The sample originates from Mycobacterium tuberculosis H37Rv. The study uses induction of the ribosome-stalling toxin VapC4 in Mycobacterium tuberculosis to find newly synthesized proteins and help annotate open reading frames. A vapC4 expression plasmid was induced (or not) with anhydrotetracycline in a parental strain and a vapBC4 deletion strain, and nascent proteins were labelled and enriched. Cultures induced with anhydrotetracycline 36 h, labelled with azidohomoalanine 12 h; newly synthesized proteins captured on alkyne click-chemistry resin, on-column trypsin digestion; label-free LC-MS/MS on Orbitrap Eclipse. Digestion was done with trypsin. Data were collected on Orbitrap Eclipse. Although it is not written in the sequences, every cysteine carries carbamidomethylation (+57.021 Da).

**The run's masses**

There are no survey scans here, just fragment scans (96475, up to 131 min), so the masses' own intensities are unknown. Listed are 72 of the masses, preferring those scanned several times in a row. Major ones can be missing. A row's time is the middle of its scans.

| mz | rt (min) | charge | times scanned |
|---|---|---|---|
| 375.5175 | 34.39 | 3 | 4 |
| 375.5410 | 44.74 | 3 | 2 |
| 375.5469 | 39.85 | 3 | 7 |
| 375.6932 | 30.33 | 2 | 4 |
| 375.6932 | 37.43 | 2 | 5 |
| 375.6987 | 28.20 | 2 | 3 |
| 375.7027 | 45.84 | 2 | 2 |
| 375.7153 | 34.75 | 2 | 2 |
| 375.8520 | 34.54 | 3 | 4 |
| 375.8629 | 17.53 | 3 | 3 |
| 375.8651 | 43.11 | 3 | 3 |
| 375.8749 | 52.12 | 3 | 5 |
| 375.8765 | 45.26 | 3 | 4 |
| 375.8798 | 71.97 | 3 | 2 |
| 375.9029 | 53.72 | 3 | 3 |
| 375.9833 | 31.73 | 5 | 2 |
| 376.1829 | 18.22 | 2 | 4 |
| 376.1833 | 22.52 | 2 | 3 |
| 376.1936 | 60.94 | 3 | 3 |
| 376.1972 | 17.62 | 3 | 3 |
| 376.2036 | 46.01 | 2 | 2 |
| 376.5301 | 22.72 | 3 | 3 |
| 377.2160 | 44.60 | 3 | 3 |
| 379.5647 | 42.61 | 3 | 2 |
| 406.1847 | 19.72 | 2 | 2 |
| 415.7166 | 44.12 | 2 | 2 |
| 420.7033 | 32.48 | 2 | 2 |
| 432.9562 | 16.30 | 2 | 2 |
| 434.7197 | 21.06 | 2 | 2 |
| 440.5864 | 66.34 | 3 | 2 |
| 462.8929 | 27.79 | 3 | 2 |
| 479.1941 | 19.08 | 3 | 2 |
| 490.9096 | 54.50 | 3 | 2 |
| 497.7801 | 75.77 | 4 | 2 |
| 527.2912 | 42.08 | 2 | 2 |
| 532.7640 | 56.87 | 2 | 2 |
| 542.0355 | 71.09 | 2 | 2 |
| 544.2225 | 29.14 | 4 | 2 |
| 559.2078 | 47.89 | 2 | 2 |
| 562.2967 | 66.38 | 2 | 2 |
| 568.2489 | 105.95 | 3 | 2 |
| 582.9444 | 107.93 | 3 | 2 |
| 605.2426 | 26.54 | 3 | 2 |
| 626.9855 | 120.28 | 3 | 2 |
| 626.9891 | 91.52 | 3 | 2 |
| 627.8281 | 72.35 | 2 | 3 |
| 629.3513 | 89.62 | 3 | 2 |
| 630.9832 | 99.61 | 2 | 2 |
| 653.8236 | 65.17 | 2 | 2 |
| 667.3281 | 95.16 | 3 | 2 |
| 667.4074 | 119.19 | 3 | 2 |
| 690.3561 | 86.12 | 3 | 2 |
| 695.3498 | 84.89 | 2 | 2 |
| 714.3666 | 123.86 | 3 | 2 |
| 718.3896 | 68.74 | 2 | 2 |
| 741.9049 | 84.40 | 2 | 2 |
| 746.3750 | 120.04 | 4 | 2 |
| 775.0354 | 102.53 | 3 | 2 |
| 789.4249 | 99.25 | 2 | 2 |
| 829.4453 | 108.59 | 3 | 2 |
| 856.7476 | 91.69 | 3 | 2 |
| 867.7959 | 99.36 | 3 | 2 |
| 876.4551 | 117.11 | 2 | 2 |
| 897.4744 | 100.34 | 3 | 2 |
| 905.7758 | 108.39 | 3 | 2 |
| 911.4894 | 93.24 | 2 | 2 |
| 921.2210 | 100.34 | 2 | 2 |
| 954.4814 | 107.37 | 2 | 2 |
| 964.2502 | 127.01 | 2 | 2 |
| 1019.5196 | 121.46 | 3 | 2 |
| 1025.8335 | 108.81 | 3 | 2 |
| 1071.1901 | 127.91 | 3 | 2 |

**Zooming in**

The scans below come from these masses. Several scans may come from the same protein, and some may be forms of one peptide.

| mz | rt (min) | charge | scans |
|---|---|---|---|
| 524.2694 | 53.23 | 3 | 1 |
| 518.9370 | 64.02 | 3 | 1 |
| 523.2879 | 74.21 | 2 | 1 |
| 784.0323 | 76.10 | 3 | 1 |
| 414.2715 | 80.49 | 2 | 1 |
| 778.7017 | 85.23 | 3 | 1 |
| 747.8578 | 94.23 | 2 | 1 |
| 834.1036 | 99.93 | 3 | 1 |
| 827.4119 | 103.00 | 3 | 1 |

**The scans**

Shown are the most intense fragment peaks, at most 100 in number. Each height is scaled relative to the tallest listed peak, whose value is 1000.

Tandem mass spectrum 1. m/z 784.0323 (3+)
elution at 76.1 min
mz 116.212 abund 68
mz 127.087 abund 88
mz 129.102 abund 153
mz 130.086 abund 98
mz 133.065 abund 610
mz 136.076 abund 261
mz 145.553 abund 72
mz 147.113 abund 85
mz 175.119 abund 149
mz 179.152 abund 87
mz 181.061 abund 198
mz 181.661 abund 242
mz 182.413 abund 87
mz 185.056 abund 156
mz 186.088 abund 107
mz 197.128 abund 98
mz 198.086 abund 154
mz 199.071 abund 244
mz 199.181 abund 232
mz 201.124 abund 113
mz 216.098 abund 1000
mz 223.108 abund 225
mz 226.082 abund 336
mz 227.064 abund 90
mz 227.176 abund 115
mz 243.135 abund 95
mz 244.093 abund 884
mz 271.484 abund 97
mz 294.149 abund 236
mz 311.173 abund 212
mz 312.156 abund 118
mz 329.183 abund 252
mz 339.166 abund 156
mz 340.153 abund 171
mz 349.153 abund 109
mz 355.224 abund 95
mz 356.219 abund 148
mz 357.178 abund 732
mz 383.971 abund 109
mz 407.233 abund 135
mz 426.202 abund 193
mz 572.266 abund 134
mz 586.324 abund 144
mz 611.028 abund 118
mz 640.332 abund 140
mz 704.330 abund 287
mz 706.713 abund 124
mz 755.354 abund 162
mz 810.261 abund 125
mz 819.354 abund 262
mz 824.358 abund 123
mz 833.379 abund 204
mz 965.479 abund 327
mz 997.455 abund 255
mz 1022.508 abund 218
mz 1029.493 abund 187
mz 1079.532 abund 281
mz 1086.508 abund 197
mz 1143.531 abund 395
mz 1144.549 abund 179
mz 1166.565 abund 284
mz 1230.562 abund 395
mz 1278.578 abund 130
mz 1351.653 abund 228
Proposed sequence: NELSQISYGQSGGPLDCHLM(ox)K, 99%
Fragment assignments:
- 129.102: y1-H2O
- 130.086: y1-NH3
- 136.076: immonium Y
- 147.113: y1
- 186.088: int GQ
- 201.124: int LS
- 216.098: a2
- 226.082: b2-H2O
- 227.064: b2-NH3
- 243.135: int EL
- 244.093: b2
- 294.149: y2
- 329.183: a3
- 339.166: b3-H2O
- 340.153: b3-NH3
- 349.153: int YGQ
- 357.178: b3
- 407.233: y3
- 426.202: b4-H2O
- 572.266: b5
- 704.330: y5
- 755.354: b7-NH3
- 819.354: y6
- 833.379: y15++
- 997.455: y18++
- 1022.508: y9-CH4SO
- 1029.493: y8
- 1079.532: y10-CH4SO
- 1086.508: y9
- 1143.531: y10
- 1166.565: y11-CH4SO
- 1230.562: y11
- 1351.653: y13-CH4SO

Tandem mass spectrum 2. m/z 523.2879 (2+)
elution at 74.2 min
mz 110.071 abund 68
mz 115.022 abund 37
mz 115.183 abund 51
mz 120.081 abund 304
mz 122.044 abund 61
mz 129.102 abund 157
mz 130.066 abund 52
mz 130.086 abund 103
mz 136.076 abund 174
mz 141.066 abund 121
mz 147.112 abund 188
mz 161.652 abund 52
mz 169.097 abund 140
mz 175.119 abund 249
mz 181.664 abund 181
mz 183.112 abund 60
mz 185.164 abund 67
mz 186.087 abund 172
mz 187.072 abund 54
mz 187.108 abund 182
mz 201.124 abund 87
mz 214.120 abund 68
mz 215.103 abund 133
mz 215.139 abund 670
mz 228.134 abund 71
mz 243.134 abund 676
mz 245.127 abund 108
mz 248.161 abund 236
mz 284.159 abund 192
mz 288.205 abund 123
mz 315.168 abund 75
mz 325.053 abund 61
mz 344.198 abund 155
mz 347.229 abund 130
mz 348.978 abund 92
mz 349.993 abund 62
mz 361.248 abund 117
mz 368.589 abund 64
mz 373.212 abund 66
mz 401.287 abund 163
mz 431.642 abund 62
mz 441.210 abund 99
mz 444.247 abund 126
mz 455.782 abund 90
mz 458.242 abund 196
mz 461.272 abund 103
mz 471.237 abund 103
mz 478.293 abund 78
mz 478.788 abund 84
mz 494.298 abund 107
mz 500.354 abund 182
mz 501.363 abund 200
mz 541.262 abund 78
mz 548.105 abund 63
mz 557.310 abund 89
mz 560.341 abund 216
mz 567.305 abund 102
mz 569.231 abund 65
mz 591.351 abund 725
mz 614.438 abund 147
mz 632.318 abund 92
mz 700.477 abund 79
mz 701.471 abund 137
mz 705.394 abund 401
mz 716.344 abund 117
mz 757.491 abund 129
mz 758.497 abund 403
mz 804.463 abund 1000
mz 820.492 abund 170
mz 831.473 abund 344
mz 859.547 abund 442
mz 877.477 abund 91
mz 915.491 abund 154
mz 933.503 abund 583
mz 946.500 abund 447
Proposed sequence: VDGNWLITK, 90%
Fragment assignments:
- 129.102: y1-H2O
- 130.086: y1-NH3
- 147.112: y1
- 187.108: a2
- 215.103: b2
- 248.161: y2
- 361.248: y3
- 831.473: y7
- 946.500: y8
Looks chimeric with: ANTGSLVLLR (2+), giving y1 175.119, b2 186.087, y2 288.205, y3 401.287, y4 500.354, y6 700.477, y7 757.491

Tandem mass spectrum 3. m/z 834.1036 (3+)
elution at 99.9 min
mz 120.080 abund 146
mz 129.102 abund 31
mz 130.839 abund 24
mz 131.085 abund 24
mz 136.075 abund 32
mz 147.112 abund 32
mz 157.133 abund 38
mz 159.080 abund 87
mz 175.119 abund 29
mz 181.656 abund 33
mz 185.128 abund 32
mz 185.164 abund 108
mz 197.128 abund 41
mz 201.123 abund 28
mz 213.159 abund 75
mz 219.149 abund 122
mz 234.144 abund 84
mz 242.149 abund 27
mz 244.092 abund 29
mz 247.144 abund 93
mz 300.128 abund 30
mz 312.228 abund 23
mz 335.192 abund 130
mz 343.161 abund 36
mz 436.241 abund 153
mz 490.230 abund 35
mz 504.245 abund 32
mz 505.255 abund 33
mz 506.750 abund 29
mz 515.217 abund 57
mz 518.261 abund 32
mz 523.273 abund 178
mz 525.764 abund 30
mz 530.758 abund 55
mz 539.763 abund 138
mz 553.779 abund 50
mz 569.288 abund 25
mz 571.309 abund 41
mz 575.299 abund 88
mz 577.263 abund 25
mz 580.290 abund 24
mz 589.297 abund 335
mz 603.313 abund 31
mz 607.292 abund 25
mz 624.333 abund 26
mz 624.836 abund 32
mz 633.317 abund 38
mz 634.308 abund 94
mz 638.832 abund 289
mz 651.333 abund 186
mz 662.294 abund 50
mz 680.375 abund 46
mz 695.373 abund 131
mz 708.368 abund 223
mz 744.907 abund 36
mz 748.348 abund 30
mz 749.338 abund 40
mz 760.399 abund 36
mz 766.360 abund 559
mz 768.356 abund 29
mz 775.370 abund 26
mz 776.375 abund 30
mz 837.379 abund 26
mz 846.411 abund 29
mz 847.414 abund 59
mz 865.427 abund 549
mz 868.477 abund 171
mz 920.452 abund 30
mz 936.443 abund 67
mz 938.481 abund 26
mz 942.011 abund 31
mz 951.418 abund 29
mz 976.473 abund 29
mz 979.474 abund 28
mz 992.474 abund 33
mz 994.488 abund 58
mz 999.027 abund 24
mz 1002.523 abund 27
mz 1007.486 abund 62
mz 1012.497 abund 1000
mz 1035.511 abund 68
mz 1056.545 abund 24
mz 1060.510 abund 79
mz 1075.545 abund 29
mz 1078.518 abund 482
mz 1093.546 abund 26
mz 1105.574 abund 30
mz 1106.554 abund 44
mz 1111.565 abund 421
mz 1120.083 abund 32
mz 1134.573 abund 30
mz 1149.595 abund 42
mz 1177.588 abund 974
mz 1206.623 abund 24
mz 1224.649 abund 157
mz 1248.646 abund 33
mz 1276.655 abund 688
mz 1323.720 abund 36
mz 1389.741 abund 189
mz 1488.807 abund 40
Proposed sequence: AAVSELHPDSAVVLVFVDQSTTSK, 99%
Fragment assignments:
- 120.080: immonium F
- 129.102: y1-H2O
- 147.112: y1
- 185.164: int VL-CO
- 213.159: int VL
- 219.149: int VF-CO
- 234.144: y2
- 242.149: b3
- 244.092: int DQ
- 247.144: int VF
- 312.228: int VVL
- 335.192: y3
- 343.161: int VDQ
- 436.241: y4
- 490.230: int FVDQ
- 504.245: b10++
- 506.750: y9++
- 523.273: y5
- 530.758: b11-H2O++
- 539.763: b11++
- 571.309: b6
- 580.290: b12-H2O++
- 589.297: b12++
- 633.317: y6-H2O
- 634.308: y6-NH3
- 638.832: b13++
- 651.333: y6
- 680.375: a7
- 695.373: b14++
- 708.368: b7
- 744.907: b15++
- 748.348: y7-H2O
- 749.338: y7-NH3
- 766.360: y7
- 847.414: y8-H2O
- 865.427: y8
- 920.452: b9
- 994.488: y9-H2O
- 1007.486: b10
- 1012.497: y9
- 1060.510: b11-H2O
- 1078.518: b11
- 1093.546: y10-H2O
- 1111.565: y10
- 1149.595: a12
- 1177.588: b12
- 1224.649: y11
- 1276.655: b13
- 1323.720: y12
- 1389.741: b14
- 1488.807: b15

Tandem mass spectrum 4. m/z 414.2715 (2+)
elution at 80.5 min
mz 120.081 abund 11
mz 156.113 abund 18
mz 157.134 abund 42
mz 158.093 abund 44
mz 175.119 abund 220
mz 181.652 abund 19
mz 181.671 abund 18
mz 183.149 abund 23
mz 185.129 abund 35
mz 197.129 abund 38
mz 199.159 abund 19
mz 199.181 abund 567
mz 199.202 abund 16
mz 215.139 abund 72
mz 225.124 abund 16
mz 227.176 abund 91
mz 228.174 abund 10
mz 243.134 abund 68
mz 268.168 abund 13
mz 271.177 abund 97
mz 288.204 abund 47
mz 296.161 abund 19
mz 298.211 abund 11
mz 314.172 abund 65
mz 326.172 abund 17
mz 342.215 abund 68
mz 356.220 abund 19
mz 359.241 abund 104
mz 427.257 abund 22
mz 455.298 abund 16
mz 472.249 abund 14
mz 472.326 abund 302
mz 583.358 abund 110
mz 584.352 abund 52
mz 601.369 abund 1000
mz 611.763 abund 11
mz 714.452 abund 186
Proposed sequence: LIELALR, 99%
Fragment assignments:
- 157.134: int LA-CO
- 158.093: y1-NH3
- 175.119: y1
- 185.129: int LA
- 199.181: a2
- 215.139: int IE-CO
- 225.124: int IE-H2O
- 227.176: b2
- 243.134: int IE
- 271.177: y2-NH3
- 288.204: y2
- 296.161: int ELA-H2O
- 298.211: int LAL
- 314.172: int ELA
- 342.215: y3-NH3
- 356.220: b3
- 359.241: y3
- 427.257: int IELA
- 455.298: y4-NH3
- 472.326: y4
- 583.358: y5-H2O
- 601.369: y5
- 714.452: y6

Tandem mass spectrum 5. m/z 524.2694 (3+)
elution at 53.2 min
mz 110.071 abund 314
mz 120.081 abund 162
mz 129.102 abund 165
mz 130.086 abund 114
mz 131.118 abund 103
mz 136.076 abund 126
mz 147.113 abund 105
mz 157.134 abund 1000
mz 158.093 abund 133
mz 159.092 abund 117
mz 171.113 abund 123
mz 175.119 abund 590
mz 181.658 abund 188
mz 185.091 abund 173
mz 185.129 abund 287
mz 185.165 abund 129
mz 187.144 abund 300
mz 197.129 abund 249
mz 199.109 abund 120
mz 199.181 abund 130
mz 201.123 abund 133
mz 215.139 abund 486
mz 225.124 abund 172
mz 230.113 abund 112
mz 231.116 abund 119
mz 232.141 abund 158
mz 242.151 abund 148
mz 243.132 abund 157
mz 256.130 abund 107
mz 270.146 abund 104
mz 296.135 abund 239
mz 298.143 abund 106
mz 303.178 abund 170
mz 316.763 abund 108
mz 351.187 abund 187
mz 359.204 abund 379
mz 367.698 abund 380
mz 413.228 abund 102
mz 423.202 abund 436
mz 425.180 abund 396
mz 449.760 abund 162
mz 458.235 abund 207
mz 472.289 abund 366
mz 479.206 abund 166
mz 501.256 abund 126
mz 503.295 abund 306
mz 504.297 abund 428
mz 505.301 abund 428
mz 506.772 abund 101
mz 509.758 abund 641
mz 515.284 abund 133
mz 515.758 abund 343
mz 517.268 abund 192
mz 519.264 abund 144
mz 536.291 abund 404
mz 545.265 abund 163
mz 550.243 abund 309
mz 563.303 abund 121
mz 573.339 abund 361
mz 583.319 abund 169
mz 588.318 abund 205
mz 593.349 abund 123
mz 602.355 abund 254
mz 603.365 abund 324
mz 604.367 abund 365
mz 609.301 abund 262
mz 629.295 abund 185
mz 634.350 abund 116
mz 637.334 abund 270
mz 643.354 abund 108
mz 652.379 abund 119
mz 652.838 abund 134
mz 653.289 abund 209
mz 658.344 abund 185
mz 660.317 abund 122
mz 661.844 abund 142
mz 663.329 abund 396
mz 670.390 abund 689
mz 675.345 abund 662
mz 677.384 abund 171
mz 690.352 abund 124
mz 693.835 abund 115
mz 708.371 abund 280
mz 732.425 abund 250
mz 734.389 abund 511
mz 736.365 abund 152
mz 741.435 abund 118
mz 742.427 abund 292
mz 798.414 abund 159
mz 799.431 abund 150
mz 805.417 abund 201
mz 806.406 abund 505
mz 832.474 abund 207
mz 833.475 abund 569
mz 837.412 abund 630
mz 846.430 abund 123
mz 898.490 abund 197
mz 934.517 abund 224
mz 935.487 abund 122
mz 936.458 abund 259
Proposed sequence: ALTGHEVEPTLTM(ox)R, 99%
Fragment assignments:
- 110.071: immonium H
- 157.134: a2
- 158.093: y1-NH3
- 175.119: y1
- 185.129: b2
- 296.135: int TGH
- 359.204: y3-CH4SO
- 367.698: y6++
- 423.202: y3
- 425.180: int TGHE
- 472.289: y4-CH4SO
- 519.264: y4-NH3
- 536.291: y4
- 573.339: y5-CH4SO
- 609.301: b6
- 637.334: y5
- 661.844: y12-CH4SO++
- 670.390: y6-CH4SO
- 690.352: b7-H2O
- 693.835: y12++
- 708.371: b7
- 734.389: y6
- 799.431: y7-CH4SO
- 837.412: b8

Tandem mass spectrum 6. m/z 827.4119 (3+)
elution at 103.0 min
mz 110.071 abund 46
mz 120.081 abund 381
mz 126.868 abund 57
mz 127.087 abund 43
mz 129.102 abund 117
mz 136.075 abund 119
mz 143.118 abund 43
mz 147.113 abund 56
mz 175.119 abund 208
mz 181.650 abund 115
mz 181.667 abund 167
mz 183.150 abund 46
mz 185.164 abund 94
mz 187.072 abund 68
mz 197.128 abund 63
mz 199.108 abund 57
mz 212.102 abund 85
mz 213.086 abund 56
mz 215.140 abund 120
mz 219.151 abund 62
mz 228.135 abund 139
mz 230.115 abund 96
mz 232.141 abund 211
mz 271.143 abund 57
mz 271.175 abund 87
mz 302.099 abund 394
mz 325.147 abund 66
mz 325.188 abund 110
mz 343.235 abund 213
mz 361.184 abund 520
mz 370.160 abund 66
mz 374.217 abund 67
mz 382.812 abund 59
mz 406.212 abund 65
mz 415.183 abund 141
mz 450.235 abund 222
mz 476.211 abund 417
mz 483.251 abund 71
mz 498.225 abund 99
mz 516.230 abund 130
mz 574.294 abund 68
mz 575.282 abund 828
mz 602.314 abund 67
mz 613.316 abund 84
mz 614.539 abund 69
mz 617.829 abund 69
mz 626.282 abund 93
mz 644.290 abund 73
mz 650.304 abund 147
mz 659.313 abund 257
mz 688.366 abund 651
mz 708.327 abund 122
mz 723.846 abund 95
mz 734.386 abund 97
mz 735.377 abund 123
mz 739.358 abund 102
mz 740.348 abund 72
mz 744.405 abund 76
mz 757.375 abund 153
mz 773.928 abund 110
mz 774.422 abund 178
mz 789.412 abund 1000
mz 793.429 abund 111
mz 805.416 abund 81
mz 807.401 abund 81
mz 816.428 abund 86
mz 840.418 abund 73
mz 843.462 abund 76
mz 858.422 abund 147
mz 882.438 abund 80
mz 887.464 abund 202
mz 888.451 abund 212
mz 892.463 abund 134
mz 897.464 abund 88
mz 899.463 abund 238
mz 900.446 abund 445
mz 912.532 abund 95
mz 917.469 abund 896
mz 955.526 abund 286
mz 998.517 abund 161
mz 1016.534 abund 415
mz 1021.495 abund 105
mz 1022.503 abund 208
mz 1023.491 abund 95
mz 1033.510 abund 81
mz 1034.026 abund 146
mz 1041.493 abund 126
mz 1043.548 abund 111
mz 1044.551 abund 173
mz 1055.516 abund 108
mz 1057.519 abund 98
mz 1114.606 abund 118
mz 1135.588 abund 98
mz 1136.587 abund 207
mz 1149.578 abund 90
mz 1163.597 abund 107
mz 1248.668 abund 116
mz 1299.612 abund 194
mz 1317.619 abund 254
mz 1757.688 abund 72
Proposed sequence: DGELTQITKDDTFVQTLVDEGR, 99%
Fragment assignments:
- 120.081: immonium F
- 175.119: y1
- 187.072: int GE
- 197.128: int LT-H2O
- 212.102: int TQ-H2O
- 215.140: int LT
- 228.135: int VQ
- 230.115: int TQ
- 232.141: y2
- 302.099: b3
- 343.235: int ITK
- 361.184: y3
- 415.183: b4
- 450.235: y8-H2O++
- 476.211: y4
- 498.225: b5-H2O
- 516.230: b5
- 575.282: y5
- 626.282: b6-H2O
- 644.290: b6
- 650.304: b12-H2O++
- 659.313: b12++
- 688.366: y6
- 723.846: b13-H2O++
- 739.358: b7-H2O
- 740.348: b7-NH3
- 757.375: b7
- 789.412: y7
- 840.418: b8-H2O
- 858.422: b8
- 899.463: y8-H2O
- 900.446: y8-NH3
- 917.469: y8
- 1016.534: y9
- 1163.597: y10
- 1299.612: b12-H2O
- 1317.619: b12

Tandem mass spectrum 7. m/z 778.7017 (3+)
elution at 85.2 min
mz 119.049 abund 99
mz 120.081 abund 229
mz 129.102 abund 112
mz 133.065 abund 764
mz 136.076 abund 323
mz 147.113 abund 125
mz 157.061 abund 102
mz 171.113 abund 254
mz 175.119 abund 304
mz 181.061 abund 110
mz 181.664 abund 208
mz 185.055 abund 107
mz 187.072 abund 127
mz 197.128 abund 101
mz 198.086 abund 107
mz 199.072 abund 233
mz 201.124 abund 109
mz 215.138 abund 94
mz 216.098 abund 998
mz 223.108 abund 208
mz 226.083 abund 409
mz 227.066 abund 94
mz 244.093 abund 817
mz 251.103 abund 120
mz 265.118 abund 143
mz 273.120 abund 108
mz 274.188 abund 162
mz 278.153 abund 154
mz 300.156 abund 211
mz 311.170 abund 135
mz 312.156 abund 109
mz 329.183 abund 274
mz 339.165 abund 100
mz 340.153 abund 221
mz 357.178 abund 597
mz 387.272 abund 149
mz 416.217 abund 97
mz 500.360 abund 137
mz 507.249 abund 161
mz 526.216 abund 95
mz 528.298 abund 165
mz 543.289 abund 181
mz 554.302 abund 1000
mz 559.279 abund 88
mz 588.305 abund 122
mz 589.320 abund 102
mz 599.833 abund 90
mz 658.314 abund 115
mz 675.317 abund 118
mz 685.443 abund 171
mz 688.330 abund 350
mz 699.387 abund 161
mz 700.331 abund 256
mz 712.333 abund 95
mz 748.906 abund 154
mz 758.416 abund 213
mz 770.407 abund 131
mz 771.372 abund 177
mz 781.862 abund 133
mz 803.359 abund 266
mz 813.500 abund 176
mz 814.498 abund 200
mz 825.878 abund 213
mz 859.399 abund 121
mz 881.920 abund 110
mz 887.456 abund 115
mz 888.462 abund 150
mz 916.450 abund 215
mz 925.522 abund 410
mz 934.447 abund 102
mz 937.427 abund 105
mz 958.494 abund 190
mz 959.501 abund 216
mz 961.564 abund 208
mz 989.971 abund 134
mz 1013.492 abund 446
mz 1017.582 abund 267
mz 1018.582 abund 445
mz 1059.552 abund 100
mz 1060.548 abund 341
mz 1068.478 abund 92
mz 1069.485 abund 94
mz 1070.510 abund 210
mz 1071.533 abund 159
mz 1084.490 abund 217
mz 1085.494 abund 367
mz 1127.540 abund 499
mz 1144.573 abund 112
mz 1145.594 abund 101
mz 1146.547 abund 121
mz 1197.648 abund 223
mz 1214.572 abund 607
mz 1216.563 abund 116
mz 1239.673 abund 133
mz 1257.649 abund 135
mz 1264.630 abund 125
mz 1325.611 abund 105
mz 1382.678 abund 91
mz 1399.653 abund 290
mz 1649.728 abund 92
Against scan 1, this peptide measures about 15.99 Da lighter. The peaks in common include that scan's b2, b3 and y1. Shifted by that mass: scan 1's y2 to 278.153, y5 to 688.330, y6 to 803.359, y8 to 1013.492, y9 to 1070.510.
Proposed sequence: NELSQISYGQSGGPLDCHLMK, 99%
Fragment assignments:
- 129.102: y1-H2O
- 136.076: immonium Y
- 147.113: y1
- 216.098: a2
- 226.083: b2-H2O
- 227.066: b2-NH3
- 244.093: b2
- 273.120: int GQS
- 278.153: y2
- 329.183: a3
- 339.165: b3-H2O
- 340.153: b3-NH3
- 357.178: b3
- 416.217: int SQIS
- 507.249: y8++
- 528.298: y4
- 688.330: y5
- 700.331: y13++
- 781.862: y14++
- 803.359: y6
- 881.920: y16++
- 916.450: y7
- 937.427: y17-NH3++
- 1013.492: y8
- 1070.510: y9
- 1085.494: b20-H2O++
- 1127.540: y10
- 1214.572: y11
- 1325.611: y12-NH3
- 1399.653: y13

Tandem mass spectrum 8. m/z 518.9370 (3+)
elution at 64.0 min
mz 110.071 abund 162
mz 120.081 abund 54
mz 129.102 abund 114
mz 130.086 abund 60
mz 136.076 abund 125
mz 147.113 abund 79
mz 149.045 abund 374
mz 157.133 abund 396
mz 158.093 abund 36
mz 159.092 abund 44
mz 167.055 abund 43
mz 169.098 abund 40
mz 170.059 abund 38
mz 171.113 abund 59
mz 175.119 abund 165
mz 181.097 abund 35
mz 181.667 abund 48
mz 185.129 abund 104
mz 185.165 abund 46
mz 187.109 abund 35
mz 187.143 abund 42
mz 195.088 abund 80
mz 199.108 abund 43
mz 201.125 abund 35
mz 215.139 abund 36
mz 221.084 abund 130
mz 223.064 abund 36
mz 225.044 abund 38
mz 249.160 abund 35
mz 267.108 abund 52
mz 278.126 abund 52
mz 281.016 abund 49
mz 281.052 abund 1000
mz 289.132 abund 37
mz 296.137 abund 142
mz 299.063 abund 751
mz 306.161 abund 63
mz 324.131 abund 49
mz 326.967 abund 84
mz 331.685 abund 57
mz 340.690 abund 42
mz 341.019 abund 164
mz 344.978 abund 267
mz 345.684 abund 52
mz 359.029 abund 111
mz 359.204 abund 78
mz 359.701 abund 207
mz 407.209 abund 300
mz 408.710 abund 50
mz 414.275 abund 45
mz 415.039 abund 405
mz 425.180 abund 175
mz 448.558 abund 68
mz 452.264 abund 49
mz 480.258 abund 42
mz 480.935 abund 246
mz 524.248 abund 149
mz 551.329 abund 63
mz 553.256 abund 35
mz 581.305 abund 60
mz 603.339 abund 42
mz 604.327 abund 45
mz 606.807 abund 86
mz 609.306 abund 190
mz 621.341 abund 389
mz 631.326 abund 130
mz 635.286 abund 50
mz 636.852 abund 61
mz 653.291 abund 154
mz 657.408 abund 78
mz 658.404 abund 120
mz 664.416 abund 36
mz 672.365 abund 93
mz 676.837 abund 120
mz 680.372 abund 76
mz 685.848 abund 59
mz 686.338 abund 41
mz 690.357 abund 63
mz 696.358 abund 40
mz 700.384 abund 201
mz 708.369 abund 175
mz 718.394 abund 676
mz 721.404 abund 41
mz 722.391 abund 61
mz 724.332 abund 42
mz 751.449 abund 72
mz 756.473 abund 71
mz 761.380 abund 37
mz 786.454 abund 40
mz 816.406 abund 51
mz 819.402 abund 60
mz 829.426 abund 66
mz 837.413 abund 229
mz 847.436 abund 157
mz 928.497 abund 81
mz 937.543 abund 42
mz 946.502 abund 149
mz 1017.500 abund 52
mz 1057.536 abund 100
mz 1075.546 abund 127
Compared with scan 5, this peptide measures about 16.00 Da lighter. The peaks in common include that scan's b2, b6, b7, b8 and y1. Moved by the same mass, divided by the ion's charge: scan 5's y3 to 407.209, y5 to 621.341, y6 to 718.394, y6++ to 359.701, y12++ to 685.848.
Proposed sequence: ALTGHEVEPTLTMR, 99%
Fragment assignments:
- 110.071: immonium H
- 157.133: a2
- 158.093: y1-NH3
- 175.119: y1
- 185.129: b2
- 278.126: int TGH-H2O
- 289.132: y2-NH3
- 296.137: int TGH
- 306.161: y2
- 324.131: int GHE
- 345.684: b7-H2O++
- 359.701: y6++
- 407.209: y3
- 425.180: int TGHE
- 452.264: a5
- 480.258: b5
- 581.305: a6
- 606.807: y10++
- 609.306: b6
- 621.341: y5
- 676.837: y12-H2O++
- 680.372: a7
- 685.848: y12++
- 690.357: b7-H2O
- 700.384: y6-H2O
- 708.369: b7
- 718.394: y6
- 819.402: b8-H2O
- 829.426: y7-H2O
- 837.413: b8
- 847.436: y7
- 928.497: y8-H2O
- 946.502: y8
- 1017.500: b10-H2O
- 1057.536: y9-H2O
- 1075.546: y9
Looks chimeric with: M(ox)EDVESVSLHGPLK (3+), giving y1 147.113, y4 414.275, y5 551.329, y6 664.416, y7 751.449

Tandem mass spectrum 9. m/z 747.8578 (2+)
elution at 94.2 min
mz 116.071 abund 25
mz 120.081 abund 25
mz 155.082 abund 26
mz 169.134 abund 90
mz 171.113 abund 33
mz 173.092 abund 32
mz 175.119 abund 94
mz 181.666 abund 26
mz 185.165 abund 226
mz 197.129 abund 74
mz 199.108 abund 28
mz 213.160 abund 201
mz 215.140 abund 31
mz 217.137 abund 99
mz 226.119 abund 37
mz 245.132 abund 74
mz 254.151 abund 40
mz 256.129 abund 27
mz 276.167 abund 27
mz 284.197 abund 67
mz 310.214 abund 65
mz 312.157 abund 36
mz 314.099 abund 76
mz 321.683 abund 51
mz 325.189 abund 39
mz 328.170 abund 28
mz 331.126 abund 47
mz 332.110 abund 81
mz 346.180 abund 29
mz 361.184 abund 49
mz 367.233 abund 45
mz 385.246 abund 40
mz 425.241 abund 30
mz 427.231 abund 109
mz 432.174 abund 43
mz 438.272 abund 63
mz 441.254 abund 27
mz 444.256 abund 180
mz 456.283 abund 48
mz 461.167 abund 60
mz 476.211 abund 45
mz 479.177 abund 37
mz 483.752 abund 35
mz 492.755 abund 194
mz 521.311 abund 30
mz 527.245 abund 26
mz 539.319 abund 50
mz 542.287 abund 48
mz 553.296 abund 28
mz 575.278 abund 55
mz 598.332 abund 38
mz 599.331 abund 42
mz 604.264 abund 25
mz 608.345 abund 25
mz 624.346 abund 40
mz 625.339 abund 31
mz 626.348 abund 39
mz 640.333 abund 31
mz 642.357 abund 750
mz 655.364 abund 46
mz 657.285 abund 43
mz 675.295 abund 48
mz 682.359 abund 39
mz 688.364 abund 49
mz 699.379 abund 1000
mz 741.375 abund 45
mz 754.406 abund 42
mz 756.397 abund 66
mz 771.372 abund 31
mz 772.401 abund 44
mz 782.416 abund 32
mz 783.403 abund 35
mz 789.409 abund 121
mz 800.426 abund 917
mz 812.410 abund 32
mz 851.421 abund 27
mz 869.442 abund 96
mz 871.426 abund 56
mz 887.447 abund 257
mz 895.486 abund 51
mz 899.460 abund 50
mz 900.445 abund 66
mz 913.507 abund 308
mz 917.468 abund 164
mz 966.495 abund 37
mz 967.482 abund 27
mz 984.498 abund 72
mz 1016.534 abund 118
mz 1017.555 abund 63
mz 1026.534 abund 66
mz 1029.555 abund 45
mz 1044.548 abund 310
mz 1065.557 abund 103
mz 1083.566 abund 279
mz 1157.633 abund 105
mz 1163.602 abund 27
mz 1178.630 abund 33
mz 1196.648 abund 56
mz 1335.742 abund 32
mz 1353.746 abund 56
Relative to scan 6, this peptide measures about 985.51 Da lighter. Recurring here: that scan's y3, y4, y5, y6, y7, y8, y9 and y10. Moved by the same mass: scan 6's b12 to 332.110 (b3 here).
Proposed sequence: DDTFVQTLVDEGR, 90%
Fragment assignments:
- 120.081: immonium F
- 175.119: y1
- 314.099: b3-H2O
- 332.110: b3
- 361.184: y3
- 461.167: b4-H2O
- 476.211: y4
- 479.177: b4
- 575.278: y5
- 688.364: y6
- 789.409: y7
- 899.460: y8-H2O
- 900.445: y8-NH3
- 917.468: y8
- 1016.534: y9
- 1163.602: y10
Looks chimeric with: IVATATSGADPVIMLTGPTPATR (3+), giving b2 213.160, y2 276.167, b3 284.197, b4 385.246, y4 444.256, b5 456.283, y6 642.357, y7 699.379, y8 800.426, b10 887.447, y9 913.507, b11 984.498, y10 1044.548, b12 1083.566, y11 1157.633, b13 1196.648, y13 1353.746

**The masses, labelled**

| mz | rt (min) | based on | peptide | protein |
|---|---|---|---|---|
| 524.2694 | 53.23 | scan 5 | ALTGHEVEPTLTM(ox)R | pstP |
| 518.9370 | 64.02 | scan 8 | ALTGHEVEPTLTMR | pstP |
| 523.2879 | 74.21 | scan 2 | VDGNWLITK | Rv1362c |
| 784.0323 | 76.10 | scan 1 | NELSQISYGQSGGPLDCHLM(ox)K | pstP |
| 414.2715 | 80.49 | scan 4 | LIELALR | pstP |
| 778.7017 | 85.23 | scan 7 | NELSQISYGQSGGPLDCHLMK | pstP |
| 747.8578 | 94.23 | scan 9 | DDTFVQTLVDEGR | pstP |
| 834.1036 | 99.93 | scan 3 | AAVSELHPDSAVVLVFVDQSTTSK | Rv1362c |
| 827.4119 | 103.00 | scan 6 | DGELTQITKDDTFVQTLVDEGR | pstP |

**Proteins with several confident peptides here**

- Scans 1, 4, 5, 6, 7, 8 and 9: 5 peptides of Serine/threonine protein phosphatase PstP (pstP, P9WHW5). These scans cover residues 126-147, 165-178, 218-224 and 364-384 of its 514 residues.
- Scans 2 and 3: 2 peptides of Uncharacterized protein Rv1362c (Rv1362c, P9WM01). These scans cover residues 166-189 and 208-216 of its 220 residues.